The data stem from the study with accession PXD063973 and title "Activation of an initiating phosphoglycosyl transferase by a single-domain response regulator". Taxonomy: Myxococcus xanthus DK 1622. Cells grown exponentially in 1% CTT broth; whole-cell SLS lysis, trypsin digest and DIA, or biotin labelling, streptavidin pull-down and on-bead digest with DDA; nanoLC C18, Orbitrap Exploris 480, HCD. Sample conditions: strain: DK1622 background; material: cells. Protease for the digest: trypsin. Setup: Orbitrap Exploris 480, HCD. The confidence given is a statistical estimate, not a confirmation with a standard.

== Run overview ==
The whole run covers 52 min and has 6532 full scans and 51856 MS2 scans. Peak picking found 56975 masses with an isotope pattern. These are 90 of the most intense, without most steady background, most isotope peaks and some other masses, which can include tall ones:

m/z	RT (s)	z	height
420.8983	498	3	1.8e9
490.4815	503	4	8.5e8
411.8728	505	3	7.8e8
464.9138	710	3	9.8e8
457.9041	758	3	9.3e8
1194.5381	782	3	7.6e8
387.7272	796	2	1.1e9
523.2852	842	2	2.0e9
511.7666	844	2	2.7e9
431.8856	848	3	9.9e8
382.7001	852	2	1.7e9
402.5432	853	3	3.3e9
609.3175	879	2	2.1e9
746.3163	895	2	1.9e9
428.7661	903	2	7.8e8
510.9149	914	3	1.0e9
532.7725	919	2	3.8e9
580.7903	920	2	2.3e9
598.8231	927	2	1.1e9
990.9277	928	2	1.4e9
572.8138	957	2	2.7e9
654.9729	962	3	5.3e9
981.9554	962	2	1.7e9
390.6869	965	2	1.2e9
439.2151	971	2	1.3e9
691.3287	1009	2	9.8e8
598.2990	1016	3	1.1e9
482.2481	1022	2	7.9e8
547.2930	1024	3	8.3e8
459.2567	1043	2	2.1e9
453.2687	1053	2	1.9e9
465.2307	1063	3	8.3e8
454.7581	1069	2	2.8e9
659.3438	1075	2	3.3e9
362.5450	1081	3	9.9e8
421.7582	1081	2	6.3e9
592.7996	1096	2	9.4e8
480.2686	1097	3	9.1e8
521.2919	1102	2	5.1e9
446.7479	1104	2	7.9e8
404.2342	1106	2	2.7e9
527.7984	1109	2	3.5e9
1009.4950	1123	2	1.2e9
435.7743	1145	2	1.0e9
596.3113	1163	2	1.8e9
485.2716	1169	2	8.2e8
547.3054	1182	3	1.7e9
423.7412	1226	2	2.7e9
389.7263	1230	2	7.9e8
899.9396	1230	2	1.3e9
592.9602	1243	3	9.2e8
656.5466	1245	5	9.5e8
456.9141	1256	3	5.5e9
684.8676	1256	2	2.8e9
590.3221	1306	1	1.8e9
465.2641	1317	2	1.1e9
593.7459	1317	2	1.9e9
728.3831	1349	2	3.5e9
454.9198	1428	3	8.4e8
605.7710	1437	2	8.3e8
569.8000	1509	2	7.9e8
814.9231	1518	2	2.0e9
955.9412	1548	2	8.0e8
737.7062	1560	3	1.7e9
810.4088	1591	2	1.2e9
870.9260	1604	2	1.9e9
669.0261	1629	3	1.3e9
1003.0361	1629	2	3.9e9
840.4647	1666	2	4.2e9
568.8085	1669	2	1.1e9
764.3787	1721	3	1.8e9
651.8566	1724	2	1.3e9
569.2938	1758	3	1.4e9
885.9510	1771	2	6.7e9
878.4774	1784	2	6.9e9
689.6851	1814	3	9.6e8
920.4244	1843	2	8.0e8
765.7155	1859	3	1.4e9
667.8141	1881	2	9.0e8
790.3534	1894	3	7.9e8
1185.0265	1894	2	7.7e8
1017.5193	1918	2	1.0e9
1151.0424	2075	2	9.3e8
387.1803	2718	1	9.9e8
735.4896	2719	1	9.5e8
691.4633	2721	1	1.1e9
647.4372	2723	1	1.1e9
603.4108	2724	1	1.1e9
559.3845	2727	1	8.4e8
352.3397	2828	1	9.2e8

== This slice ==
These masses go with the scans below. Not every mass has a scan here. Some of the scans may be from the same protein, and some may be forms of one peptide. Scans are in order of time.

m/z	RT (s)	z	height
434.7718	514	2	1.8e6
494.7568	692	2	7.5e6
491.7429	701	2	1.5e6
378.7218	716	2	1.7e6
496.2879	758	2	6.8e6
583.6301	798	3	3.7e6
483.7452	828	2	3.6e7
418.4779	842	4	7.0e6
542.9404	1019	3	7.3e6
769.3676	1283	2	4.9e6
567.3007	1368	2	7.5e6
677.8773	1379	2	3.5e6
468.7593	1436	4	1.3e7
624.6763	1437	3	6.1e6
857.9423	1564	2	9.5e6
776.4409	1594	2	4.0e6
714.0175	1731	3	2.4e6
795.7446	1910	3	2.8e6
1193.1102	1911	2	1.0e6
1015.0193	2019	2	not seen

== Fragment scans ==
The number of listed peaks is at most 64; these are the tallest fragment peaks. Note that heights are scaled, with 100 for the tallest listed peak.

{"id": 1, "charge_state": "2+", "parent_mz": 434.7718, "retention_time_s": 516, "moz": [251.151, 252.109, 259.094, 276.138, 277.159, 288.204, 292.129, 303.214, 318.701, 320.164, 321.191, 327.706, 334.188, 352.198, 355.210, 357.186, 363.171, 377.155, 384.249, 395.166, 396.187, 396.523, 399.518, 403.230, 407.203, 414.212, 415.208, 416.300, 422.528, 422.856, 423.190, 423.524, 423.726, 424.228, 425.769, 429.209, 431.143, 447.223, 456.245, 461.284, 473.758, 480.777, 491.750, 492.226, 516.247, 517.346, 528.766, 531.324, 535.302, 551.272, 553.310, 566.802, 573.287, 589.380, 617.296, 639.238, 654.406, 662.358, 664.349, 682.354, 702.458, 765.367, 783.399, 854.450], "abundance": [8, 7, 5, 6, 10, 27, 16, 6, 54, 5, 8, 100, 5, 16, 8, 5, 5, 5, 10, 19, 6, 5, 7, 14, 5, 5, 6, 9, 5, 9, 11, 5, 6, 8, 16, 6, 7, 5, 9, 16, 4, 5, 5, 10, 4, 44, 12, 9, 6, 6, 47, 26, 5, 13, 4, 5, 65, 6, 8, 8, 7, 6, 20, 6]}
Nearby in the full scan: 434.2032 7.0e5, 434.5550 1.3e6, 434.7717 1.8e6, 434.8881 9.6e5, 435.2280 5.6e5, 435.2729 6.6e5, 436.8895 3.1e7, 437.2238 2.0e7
Peptide call: TIHTLKR 98%
Peak identities: y2 at 303.214, y5-H2O²⁺ at 318.701, y5²⁺ at 327.706, b3-H2O at 334.188, b3 at 352.198, y6²⁺ at 384.249, y3 at 416.300, precursor-H2O²⁺ at 425.769, y4 at 517.346, y5 at 654.406

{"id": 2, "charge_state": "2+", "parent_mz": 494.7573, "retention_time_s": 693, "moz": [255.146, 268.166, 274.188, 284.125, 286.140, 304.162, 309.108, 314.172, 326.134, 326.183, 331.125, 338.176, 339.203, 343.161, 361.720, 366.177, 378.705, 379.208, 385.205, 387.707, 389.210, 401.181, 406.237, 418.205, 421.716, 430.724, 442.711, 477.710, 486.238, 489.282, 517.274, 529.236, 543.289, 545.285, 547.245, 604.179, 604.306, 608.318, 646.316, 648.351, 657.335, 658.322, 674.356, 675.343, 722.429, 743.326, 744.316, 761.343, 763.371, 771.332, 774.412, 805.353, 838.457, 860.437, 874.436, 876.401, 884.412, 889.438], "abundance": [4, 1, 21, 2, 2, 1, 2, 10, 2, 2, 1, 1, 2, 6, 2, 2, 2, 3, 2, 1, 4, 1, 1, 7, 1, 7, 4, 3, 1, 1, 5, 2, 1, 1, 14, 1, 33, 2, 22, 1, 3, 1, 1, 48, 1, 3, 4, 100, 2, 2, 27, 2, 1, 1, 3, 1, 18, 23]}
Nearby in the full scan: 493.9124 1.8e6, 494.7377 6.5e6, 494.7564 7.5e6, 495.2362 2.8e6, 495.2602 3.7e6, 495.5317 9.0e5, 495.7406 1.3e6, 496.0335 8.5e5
Peptide call: VDVASQDVR 99%
Peak identities: y2 at 274.188, int DVA at 286.140, b3 at 314.172, int SQD at 331.125, y6²⁺ at 338.176, int QDV at 343.161, y7-H2O²⁺ at 378.705, b4 at 385.205, y7²⁺ at 387.707, y3 at 389.210, y4 at 517.274, y5 at 604.306, y6-H2O at 657.335, y6-NH3 at 658.322, y6 at 675.343, y7 at 774.412, y8 at 889.438
Further peaks fit a co-eluting peptide: HASAQIAENAGSVAR (3+), giving y5 at 489.282, b6 at 608.318, y7 at 674.356, y9 at 874.436

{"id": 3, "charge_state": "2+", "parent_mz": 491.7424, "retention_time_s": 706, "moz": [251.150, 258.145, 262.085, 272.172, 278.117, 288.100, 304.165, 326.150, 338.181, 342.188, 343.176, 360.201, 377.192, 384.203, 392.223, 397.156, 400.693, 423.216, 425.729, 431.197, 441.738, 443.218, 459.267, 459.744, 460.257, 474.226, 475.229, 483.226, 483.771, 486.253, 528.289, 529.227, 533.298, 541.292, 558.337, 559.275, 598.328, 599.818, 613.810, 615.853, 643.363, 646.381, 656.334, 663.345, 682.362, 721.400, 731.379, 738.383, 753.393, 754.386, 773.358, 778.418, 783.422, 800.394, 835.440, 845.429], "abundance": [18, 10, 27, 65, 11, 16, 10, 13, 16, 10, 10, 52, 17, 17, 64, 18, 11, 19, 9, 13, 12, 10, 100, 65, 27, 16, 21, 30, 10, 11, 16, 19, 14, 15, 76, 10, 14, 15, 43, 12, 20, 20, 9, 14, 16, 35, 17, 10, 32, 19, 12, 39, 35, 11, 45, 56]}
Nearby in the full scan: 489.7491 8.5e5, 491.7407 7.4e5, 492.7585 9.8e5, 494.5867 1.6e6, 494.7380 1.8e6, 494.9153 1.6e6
Peptide call: M[Oxidation]GGYVVQGR 99%
Peak identities: b3 at 262.085, y3-H2O at 342.188, y3-NH3 at 343.176, y3 at 360.201, y4 at 459.267, precursor-CH4SO²⁺ at 459.744, precursor-NH3²⁺ at 483.226, y5 at 558.337, y6 at 721.400, y7 at 778.418, y8 at 835.440

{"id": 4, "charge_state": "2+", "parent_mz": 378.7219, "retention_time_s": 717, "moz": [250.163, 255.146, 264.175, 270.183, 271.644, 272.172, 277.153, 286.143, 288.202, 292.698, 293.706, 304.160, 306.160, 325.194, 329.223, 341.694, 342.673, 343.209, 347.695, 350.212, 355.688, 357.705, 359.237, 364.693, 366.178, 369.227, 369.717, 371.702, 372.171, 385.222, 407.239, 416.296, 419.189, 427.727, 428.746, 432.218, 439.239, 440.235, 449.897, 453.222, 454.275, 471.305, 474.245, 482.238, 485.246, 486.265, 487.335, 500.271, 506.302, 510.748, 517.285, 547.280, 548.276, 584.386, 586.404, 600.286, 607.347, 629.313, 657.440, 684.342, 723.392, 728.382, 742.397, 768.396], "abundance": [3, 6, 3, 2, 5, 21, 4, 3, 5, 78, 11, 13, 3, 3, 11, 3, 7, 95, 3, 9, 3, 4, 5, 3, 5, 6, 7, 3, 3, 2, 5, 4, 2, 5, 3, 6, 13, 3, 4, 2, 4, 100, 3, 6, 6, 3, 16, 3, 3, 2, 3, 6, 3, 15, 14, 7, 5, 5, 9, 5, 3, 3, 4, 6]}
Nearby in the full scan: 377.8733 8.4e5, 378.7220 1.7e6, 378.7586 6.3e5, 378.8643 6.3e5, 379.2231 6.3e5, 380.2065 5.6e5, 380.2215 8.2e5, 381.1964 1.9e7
Peptide call: no peptide assigned

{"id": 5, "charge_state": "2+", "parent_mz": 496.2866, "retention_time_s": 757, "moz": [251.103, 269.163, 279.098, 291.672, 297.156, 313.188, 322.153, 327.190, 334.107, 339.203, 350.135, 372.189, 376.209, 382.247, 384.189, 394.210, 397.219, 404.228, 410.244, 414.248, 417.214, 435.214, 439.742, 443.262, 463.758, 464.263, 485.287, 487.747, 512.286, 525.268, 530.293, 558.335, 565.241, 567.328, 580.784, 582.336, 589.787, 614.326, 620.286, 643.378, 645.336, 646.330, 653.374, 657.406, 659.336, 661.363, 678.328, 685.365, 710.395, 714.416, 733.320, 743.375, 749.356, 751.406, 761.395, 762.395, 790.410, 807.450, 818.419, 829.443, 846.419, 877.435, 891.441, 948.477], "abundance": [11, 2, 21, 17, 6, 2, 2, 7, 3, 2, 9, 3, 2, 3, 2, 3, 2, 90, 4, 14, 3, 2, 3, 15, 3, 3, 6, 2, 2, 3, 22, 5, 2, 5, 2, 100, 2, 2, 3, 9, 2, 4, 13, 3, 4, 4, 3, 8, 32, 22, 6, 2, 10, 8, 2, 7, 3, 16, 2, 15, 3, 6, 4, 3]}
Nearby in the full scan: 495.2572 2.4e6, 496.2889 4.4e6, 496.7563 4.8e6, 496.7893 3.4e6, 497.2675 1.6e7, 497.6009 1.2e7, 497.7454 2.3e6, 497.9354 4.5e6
Peptide call: LAPGAPAPAAR 99%
Peak identities: y6²⁺ at 291.672, int APGA at 297.156, y7²⁺ at 327.190, b4 at 339.203, a5 at 382.247, int PGAPA at 394.210, y4-NH3 at 397.219, y9²⁺ at 404.228, b5 at 410.244, y4 at 414.248, y10²⁺ at 439.742, y5 at 485.287, y6 at 582.336, y7 at 653.374, y8 at 710.395, y9 at 807.450
Further peaks fit a co-eluting peptide: YDAISPQAK (2+), giving b2 at 279.098, b3 at 350.135, y4 at 443.262, y5 at 530.293, y6 at 643.378, y7 at 714.416, y8 at 829.443

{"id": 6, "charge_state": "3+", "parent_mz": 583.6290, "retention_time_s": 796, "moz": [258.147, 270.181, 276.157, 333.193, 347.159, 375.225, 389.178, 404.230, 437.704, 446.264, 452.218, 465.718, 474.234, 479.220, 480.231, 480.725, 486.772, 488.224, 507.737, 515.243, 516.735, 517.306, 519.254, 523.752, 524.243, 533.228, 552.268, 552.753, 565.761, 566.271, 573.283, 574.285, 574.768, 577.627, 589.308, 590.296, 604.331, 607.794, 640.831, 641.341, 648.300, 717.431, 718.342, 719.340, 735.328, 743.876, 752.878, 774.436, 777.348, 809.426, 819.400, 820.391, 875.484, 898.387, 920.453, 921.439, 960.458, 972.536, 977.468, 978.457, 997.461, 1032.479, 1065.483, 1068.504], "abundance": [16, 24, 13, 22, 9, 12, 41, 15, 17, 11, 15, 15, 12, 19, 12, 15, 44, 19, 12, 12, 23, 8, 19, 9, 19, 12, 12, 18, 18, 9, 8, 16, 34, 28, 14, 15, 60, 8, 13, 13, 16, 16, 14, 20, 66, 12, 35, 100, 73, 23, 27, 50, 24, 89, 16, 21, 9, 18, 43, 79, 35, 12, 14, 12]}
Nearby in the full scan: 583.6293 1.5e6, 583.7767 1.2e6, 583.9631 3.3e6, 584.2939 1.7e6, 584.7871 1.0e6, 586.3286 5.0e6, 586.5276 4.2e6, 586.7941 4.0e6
Peptide call: MLSHHGNPTGISAAVEK 99%
Peak identities: y2-H2O at 258.147, y2 at 276.157, y3 at 375.225, b7²⁺ at 389.178, b8²⁺ at 437.704, y4 at 446.264, b9-H2O²⁺ at 479.220, y10²⁺ at 486.772, b9²⁺ at 488.224, b10-H2O²⁺ at 507.737, b10²⁺ at 516.735, y5 at 517.306, b11²⁺ at 573.283, precursor-H2O³⁺ at 577.627, y6 at 604.331, b12-H2O²⁺ at 607.794, y13²⁺ at 640.831, y15-H2O²⁺ at 743.876, y15²⁺ at 752.878, y8 at 774.436, b7 at 777.348, y16²⁺ at 809.426, y9 at 875.484, y10 at 972.536, b10 at 1032.479

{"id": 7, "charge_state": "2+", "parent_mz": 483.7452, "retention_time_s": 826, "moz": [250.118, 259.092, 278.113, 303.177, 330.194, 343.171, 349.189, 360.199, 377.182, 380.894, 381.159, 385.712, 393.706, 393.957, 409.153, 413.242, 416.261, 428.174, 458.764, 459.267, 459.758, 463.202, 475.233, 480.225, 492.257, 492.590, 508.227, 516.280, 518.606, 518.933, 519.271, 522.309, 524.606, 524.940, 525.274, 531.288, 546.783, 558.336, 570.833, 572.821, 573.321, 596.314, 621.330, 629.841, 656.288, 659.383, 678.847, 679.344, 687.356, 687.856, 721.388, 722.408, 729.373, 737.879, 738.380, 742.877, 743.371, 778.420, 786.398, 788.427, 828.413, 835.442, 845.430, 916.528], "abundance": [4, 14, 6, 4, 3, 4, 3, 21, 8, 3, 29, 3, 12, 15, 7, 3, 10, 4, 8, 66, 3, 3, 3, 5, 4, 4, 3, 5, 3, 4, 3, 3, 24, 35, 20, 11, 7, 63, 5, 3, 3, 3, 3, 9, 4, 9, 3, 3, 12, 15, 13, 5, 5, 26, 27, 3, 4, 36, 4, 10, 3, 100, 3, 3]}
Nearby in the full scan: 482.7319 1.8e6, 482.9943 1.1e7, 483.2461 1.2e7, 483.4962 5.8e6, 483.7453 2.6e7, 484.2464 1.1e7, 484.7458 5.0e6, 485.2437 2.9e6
Compared with scan 3, the neutral mass is about 15.99 Da lighter. Recurring here: scan 3's y3, y4, y5, y7 and y8.
Peptide call: MGGYVVQGR 99%
Peak identities: int GGY at 278.113, y3-NH3 at 343.171, y3 at 360.199, int GGYV at 377.182, a4 at 381.159, b4 at 409.153, y4 at 459.267, precursor-NH3²⁺ at 475.233, a5 at 480.225, b5 at 508.227, y5 at 558.336, y7 at 778.420, y8 at 835.442
Further peaks fit a co-eluting peptide: EEVPTDNLDKEKDIQR (4+), giving b2 at 259.092, y2 at 303.177, y3 at 416.261, y4 at 531.288, y5 at 659.383, y6 at 788.427

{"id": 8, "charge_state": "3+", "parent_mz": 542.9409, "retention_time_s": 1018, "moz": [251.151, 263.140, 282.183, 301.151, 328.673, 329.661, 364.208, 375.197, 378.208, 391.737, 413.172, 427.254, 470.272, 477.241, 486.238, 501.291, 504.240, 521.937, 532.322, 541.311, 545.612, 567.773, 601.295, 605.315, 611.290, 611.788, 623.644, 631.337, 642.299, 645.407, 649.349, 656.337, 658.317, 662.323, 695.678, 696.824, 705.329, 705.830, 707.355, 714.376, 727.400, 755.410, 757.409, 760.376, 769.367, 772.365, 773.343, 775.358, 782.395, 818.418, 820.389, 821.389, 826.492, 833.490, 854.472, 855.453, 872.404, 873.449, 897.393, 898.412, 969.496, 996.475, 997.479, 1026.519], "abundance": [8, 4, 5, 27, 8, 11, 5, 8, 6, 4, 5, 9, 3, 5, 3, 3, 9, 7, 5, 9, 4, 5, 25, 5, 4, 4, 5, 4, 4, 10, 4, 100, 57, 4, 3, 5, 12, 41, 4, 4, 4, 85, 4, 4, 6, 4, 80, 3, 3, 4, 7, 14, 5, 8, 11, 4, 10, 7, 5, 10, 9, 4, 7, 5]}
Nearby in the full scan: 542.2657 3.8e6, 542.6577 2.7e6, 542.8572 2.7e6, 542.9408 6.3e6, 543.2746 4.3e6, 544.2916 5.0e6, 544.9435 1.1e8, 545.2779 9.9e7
Peptide call: VRDVADVVDGPEEAR 99%
Peak identities: y5²⁺ at 301.151, b6²⁺ at 328.673, y6²⁺ at 329.661, y3 at 375.197, b7²⁺ at 378.208, b4 at 470.272, y9-H2O²⁺ at 477.241, y9²⁺ at 486.238, y4 at 504.240, b5 at 541.311, y5 at 601.295, b6 at 656.337, y6 at 658.317, b7 at 755.410, y7 at 773.343, b8 at 854.472, y8 at 872.404, b9 at 969.496, b10 at 1026.519

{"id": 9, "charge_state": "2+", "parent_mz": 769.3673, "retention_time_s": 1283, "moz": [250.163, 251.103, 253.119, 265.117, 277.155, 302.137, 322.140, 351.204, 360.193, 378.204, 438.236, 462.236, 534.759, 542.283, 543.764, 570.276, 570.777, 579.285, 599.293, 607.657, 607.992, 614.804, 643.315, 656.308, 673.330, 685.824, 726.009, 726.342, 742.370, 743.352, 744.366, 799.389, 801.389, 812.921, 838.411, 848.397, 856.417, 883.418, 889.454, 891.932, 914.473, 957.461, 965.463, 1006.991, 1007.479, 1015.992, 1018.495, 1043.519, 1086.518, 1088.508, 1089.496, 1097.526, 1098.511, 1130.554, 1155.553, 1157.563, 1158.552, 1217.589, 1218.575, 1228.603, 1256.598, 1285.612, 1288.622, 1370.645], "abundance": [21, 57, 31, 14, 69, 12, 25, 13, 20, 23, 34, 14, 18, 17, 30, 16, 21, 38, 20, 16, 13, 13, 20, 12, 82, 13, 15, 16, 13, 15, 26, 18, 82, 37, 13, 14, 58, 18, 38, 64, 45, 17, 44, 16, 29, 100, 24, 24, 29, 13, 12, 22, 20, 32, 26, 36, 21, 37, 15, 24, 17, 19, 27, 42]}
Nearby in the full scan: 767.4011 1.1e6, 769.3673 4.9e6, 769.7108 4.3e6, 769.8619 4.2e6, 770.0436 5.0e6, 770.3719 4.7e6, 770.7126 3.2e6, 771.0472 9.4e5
Peptide call: YANLHGSITEAAGAY 99%
Peak identities: y2 at 253.119, int TEA at 302.137, b4 at 462.236, b10-H2O²⁺ at 534.759, b10²⁺ at 543.764, b11-H2O²⁺ at 570.276, b11-NH3²⁺ at 570.777, b11²⁺ at 579.285, b5 at 599.293, b12²⁺ at 614.804, b13²⁺ at 643.315, b6 at 656.308, b7 at 743.352, b8-H2O at 838.411, b8 at 856.417, b9 at 957.461, b10 at 1086.518, b11 at 1157.563, b12 at 1228.603, b13 at 1285.612

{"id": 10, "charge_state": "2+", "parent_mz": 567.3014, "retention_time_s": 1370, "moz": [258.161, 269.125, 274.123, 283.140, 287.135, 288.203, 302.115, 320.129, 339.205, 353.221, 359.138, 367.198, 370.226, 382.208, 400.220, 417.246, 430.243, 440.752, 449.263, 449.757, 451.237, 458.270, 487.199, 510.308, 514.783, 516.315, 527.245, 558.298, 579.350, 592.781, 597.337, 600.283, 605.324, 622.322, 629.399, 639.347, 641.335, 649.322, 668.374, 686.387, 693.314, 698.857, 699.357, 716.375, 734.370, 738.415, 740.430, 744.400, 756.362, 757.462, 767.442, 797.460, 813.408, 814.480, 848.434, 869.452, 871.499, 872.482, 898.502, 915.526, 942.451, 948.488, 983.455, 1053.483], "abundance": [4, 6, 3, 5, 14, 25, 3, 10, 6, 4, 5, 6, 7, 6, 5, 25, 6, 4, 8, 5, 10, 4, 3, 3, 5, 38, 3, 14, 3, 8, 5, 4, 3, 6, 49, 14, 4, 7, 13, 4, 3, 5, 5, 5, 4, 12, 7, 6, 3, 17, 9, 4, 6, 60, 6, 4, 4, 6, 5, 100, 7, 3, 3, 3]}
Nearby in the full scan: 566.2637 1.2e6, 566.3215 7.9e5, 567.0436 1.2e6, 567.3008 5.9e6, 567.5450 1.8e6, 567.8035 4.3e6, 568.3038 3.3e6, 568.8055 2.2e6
Peptide call: SMTGQLVELR 99%
Peak identities: int TGQ-H2O at 269.125, int TGQ at 287.135, y2 at 288.203, b3-H2O at 302.115, b3 at 320.129, b4-H2O at 359.138, y6-H2O²⁺ at 370.226, y3-NH3 at 400.220, y3 at 417.246, y8-H2O²⁺ at 449.263, y8-NH3²⁺ at 449.757, y8²⁺ at 458.270, b5-H2O at 487.199, y9-H2O²⁺ at 514.783, y4 at 516.315, precursor-H2O²⁺ at 558.298, b6-H2O at 600.283, y5 at 629.399, b7-H2O at 699.357, y6-NH3 at 740.430, y6 at 757.462, y7-NH3 at 797.460, y7 at 814.480, y8-NH3 at 898.502, y8 at 915.526
Further peaks fit a co-eluting peptide: DLKPANVMVLNQETDHDVVK (4+), giving y5 at 597.337, b6 at 639.347, b7 at 738.415, y7 at 813.408, b8 at 869.452, y8 at 942.451

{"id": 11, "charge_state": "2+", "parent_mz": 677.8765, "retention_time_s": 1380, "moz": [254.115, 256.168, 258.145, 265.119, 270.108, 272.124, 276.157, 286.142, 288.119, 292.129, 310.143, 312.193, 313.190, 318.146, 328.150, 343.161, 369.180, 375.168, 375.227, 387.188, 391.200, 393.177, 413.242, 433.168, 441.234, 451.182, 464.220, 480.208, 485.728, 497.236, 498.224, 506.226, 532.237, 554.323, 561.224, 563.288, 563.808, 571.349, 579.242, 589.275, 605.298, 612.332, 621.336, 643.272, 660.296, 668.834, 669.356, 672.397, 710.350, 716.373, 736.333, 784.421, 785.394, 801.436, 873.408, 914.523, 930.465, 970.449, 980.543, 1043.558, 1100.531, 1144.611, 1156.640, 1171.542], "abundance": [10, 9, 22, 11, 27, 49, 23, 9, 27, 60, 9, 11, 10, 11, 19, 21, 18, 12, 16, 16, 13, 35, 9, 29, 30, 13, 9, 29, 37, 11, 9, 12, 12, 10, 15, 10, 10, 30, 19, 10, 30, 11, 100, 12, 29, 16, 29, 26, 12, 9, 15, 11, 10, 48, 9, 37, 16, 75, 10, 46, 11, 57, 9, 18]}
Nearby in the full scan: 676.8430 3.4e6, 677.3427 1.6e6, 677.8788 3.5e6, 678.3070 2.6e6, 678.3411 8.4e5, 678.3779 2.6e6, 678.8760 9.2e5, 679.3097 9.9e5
Peptide call: LPTEIETPVVEK 99%
Peak identities: y2-H2O at 258.145, y2 at 276.157, int PTE-H2O at 310.143, b3 at 312.193, int PTE at 328.150, y3 at 375.227, a4 at 413.242, b4 at 441.234, b5 at 554.323, y10-H2O²⁺ at 563.808, y5 at 571.349, y11-H2O²⁺ at 612.332, y11²⁺ at 621.336, precursor-NH3²⁺ at 669.356, y6 at 672.397, b7 at 784.421, y7 at 801.436, y8 at 914.523, b9 at 980.543, y9 at 1043.558, y10 at 1144.611

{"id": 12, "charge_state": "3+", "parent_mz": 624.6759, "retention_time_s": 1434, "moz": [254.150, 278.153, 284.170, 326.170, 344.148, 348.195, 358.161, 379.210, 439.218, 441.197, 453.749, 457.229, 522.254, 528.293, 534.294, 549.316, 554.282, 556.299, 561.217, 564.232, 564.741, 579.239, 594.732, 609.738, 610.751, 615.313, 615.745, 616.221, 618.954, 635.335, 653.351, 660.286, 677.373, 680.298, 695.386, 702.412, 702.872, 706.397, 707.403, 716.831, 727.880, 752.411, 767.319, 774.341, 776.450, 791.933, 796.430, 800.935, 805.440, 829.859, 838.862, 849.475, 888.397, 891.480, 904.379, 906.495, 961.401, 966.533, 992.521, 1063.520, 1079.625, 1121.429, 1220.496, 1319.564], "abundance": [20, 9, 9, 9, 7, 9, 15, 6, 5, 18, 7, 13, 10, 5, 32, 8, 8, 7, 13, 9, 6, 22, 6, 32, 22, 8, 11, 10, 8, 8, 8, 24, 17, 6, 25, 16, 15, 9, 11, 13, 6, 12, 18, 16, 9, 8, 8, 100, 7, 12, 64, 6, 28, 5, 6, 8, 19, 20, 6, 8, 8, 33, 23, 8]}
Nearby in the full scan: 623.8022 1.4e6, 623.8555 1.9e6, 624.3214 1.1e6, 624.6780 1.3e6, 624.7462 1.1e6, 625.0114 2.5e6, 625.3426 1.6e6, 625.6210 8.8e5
Peptide call: ASIPVMGHLGLTPQSVHK 90%
Peak identities: b3-H2O at 254.150, y2 at 284.170, y6²⁺ at 348.195, b9²⁺ at 453.749, y15³⁺ at 534.294, int PVMGHL at 635.335, y6-H2O at 677.373, y6 at 695.386, y13²⁺ at 702.872, y14²⁺ at 752.411, y15-H2O²⁺ at 791.933, y7 at 796.430, y15²⁺ at 800.935, b9 at 906.495, y9 at 966.533, y10 at 1079.625

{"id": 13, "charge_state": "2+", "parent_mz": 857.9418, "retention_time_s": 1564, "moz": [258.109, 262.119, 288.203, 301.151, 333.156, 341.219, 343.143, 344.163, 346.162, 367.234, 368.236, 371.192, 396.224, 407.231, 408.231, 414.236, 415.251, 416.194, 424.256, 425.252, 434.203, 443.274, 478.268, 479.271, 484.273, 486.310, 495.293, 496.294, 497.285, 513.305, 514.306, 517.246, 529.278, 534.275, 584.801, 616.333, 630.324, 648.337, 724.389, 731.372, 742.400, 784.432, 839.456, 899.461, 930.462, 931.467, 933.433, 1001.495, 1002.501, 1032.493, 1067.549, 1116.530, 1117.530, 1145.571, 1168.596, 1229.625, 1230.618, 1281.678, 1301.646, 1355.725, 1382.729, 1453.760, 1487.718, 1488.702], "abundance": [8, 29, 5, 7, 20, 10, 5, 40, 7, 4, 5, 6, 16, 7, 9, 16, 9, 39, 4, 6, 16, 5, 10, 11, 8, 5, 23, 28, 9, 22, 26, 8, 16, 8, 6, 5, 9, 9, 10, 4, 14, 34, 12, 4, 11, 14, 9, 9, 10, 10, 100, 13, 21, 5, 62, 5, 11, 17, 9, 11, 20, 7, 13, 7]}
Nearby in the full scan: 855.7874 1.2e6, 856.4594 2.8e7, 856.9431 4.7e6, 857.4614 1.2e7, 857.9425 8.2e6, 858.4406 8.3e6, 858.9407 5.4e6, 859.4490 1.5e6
Peptide call: NFATITPADGPVQIDR 90%
Peak identities: b2 at 262.119, b3 at 333.156, int VQI at 341.219, b4-H2O at 416.194, b4 at 434.203, b5-H2O at 529.278, y10²⁺ at 534.275, y11²⁺ at 584.801, b6-H2O at 630.324, b6 at 648.337, y7 at 784.432, y8 at 899.461, y10 at 1067.549, y11 at 1168.596, y12 at 1281.678, y13 at 1382.729, y14 at 1453.760

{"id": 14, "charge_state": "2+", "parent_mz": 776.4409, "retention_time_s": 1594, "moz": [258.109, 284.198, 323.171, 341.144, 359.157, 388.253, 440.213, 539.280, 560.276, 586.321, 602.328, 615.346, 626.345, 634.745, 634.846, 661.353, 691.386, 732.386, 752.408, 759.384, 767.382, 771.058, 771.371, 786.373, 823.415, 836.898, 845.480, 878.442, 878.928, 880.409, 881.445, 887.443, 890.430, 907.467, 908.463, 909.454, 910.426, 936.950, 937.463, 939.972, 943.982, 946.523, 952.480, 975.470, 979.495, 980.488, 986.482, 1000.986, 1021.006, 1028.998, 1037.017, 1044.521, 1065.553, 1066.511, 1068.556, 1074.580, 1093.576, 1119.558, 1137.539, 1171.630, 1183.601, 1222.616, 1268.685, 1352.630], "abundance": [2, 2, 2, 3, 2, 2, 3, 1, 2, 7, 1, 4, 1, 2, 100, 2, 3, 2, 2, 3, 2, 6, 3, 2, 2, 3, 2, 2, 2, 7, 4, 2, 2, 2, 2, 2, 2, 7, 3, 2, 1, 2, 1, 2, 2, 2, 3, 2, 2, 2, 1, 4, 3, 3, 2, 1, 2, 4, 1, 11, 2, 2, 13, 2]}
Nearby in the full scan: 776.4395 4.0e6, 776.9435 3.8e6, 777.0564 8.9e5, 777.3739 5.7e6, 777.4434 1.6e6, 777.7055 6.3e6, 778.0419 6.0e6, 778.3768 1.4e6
Peptide call: VALPPQTLASADALGK 99%
Peak identities: b3 at 284.198, int PPQ at 323.171, y4 at 388.253, y12²⁺ at 586.321, y13²⁺ at 634.846, y7 at 661.353, y14²⁺ at 691.386, y8 at 732.386, y9 at 845.480, y10 at 946.523, y11 at 1074.580, y12 at 1171.630, y13 at 1268.685
Further peaks fit a co-eluting peptide: DAATVISTMQEDMGKHPIETR (3+), giving b3 at 258.109, b4 at 359.157, y5 at 615.346, y6 at 752.408, b9 at 890.430, y9 at 1068.556

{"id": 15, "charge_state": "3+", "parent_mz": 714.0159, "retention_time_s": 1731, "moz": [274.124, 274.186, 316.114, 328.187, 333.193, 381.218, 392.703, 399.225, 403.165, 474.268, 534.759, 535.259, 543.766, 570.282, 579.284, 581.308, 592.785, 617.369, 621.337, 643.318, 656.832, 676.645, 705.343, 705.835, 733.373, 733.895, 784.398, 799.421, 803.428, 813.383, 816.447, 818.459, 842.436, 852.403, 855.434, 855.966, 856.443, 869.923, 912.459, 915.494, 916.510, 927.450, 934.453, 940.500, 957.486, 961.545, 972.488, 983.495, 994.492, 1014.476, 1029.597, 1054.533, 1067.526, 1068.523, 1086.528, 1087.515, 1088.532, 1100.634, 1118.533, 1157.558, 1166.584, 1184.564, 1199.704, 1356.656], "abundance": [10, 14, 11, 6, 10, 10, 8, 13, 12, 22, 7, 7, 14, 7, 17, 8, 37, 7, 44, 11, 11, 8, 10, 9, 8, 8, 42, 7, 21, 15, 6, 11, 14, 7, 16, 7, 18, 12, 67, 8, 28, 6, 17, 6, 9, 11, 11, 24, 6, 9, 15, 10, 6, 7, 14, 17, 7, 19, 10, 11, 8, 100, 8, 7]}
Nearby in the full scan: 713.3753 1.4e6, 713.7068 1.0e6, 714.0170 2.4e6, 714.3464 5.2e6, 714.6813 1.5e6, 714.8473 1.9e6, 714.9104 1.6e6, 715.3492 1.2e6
Relative to scan 9, the neutral mass is about 602.31 Da heavier. The peaks in common include scan 9's b10, b10²⁺, b11, b11²⁺ and b13²⁺. Moved by the same mass: that scan's y2 to 855.434 (y7 here).
Peptide call: YANLHGSITEAAGAYFAEVR 90%
Peak identities: y2 at 274.186, y6²⁺ at 392.703, y4 at 474.268, b10-H2O²⁺ at 534.759, b10-NH3²⁺ at 535.259, b10²⁺ at 543.766, b11-H2O²⁺ at 570.282, b11²⁺ at 579.284, y5 at 621.337, b13²⁺ at 643.318, y6 at 784.398, y7 at 855.434, b8 at 856.443, y8 at 912.459, b9 at 957.486, y9 at 983.495, y10 at 1054.533, b10-H2O at 1068.523, b10 at 1086.528, b11 at 1157.558, b14 at 1356.656

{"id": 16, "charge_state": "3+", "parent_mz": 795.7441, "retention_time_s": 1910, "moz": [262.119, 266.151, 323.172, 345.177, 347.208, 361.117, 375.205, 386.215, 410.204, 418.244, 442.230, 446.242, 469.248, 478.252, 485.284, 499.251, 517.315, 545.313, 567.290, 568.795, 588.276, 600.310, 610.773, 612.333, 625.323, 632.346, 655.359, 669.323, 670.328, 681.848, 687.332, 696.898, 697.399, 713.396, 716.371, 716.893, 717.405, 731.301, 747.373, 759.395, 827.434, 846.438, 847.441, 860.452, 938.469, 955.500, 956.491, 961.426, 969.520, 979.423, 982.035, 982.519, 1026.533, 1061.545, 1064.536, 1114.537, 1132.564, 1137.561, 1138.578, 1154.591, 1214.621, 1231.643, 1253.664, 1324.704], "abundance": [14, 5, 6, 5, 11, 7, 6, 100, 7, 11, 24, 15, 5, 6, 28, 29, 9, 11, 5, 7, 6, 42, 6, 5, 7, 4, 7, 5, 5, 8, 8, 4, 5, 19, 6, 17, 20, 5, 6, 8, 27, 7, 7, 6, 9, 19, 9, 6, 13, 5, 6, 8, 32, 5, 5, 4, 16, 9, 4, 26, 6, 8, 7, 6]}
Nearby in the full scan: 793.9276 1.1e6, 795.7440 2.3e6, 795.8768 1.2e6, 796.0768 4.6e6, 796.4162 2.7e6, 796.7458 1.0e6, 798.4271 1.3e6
Peptide call: GFGLAVSDVSQAVQAQNLDVPGGR 99%
Peak identities: b3 at 262.119, a4 at 347.208, b4 at 375.205, y4 at 386.215, a5 at 418.244, int NLDV at 442.230, b5 at 446.242, y9-H2O²⁺ at 469.248, y9²⁺ at 478.252, y5 at 485.284, a6 at 517.315, b6 at 545.313, y11-H2O²⁺ at 568.795, y6 at 600.310, b7 at 632.346, y7 at 713.396, b8 at 747.373, y8 at 827.434, b9 at 846.438, y9-NH3 at 938.469, y9 at 955.500, y10 at 1026.533, b11 at 1061.545, b12 at 1132.564, y11-NH3 at 1137.561, y11 at 1154.591, b13-NH3 at 1214.621, b13 at 1231.643, y12 at 1253.664, y13 at 1324.704

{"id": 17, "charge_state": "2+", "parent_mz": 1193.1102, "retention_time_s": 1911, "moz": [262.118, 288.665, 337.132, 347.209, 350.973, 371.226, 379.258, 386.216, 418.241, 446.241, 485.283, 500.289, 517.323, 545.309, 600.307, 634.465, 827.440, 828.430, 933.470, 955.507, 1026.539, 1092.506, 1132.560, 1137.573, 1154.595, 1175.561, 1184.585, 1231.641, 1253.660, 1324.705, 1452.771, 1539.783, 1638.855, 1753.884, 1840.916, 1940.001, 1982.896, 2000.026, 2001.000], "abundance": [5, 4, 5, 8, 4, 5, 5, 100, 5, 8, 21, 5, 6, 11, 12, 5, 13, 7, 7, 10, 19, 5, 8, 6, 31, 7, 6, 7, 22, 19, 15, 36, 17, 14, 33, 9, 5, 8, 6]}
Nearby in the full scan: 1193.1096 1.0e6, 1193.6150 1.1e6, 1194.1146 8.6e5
The same neutral mass as scan 16, in a different charge state and at about the same time. The peaks in common include scan 16's y5, y6, y8, y9, y10, y11, y12 and y13.
Peptide call: GFGLAVSDVSQAVQAQNLDVPGGR 99%
Peak identities: b3 at 262.118, y4 at 386.216, b5 at 446.241, y5 at 485.283, b6 at 545.309, y6 at 600.307, y8 at 827.440, b9-H2O at 828.430, b10 at 933.470, y9 at 955.507, y10 at 1026.539, b12 at 1132.560, y11-NH3 at 1137.573, y11 at 1154.595, precursor-NH3²⁺ at 1184.585, b13 at 1231.641, y12 at 1253.660, y13 at 1324.705, y14 at 1452.771, y15 at 1539.783, y16 at 1638.855, y17 at 1753.884, y18 at 1840.916, y19 at 1940.001, b20 at 2000.026

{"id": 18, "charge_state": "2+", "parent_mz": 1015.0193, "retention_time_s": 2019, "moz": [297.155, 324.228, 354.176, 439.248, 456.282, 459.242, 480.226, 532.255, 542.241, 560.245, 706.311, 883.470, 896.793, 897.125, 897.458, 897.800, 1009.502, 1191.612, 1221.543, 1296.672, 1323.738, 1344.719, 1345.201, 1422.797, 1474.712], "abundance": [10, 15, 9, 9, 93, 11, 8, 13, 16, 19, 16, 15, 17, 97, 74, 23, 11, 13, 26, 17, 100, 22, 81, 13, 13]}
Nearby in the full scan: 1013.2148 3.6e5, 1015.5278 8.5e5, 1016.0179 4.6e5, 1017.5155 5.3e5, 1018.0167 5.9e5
Peptide call: no peptide assigned

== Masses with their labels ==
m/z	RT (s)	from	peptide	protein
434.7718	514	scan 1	TIHTLKR	panB
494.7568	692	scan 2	VDVASQDVR	RND transporter, hydrophobe/amphiphile efflux-1 (HAE1) family (Q1D847)
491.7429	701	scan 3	M[Oxidation]GGYVVQGR	panB
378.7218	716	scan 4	unknown	-
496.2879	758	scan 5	LAPGAPAPAAR	panB
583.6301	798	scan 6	MLSHHGNPTGISAAVEK	RND transporter, hydrophobe/amphiphile efflux-1 (HAE1) family (Q1D847)
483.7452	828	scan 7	MGGYVVQGR	panB
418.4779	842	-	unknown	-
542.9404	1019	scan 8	VRDVADVVDGPEEAR	RND transporter, hydrophobe/amphiphile efflux-1 (HAE1) family (Q1D847)
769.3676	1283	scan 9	YANLHGSITEAAGAY	panB
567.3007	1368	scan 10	SMTGQLVELR	RND transporter, hydrophobe/amphiphile efflux-1 (HAE1) family (Q1D847)
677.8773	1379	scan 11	LPTEIETPVVEK	RND transporter, hydrophobe/amphiphile efflux-1 (HAE1) family (Q1D847)
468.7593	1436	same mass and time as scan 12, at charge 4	ASIPVMGHLGLTPQSVHK	panB
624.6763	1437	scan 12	ASIPVMGHLGLTPQSVHK	panB
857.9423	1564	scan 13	NFATITPADGPVQIDR	RND transporter, hydrophobe/amphiphile efflux-1 (HAE1) family (Q1D847)
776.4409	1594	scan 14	VALPPQTLASADALGK	RND transporter, hydrophobe/amphiphile efflux-1 (HAE1) family (Q1D847)
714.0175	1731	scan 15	YANLHGSITEAAGAYFAEVR	panB
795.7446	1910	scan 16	GFGLAVSDVSQAVQAQNLDVPGGR	RND transporter, hydrophobe/amphiphile efflux-1 (HAE1) family (Q1D847)
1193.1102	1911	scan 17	GFGLAVSDVSQAVQAQNLDVPGGR	RND transporter, hydrophobe/amphiphile efflux-1 (HAE1) family (Q1D847)
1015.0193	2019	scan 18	unknown	-

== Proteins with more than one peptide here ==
- Scans 1, 3, 5, 7, 9, 12 and 15: 6 peptides of 3-methyl-2-oxobutanoate hydroxymethyltransferase (panB, Q1DAN9). These scans cover residues 6-12, 132-158, 236-255 and 274-284 of its 305 residues.
- Scans 2, 6, 8, 10, 11, 13, 14, 16 and 17: 8 peptides of RND transporter, hydrophobe/amphiphile efflux-1 (HAE1) family (MXAN_2967, Q1D847). These scans cover residues 99-107, 117-128, 192-215, 252-266, 485-501, 747-762 and 767-792 of its 1046 residues.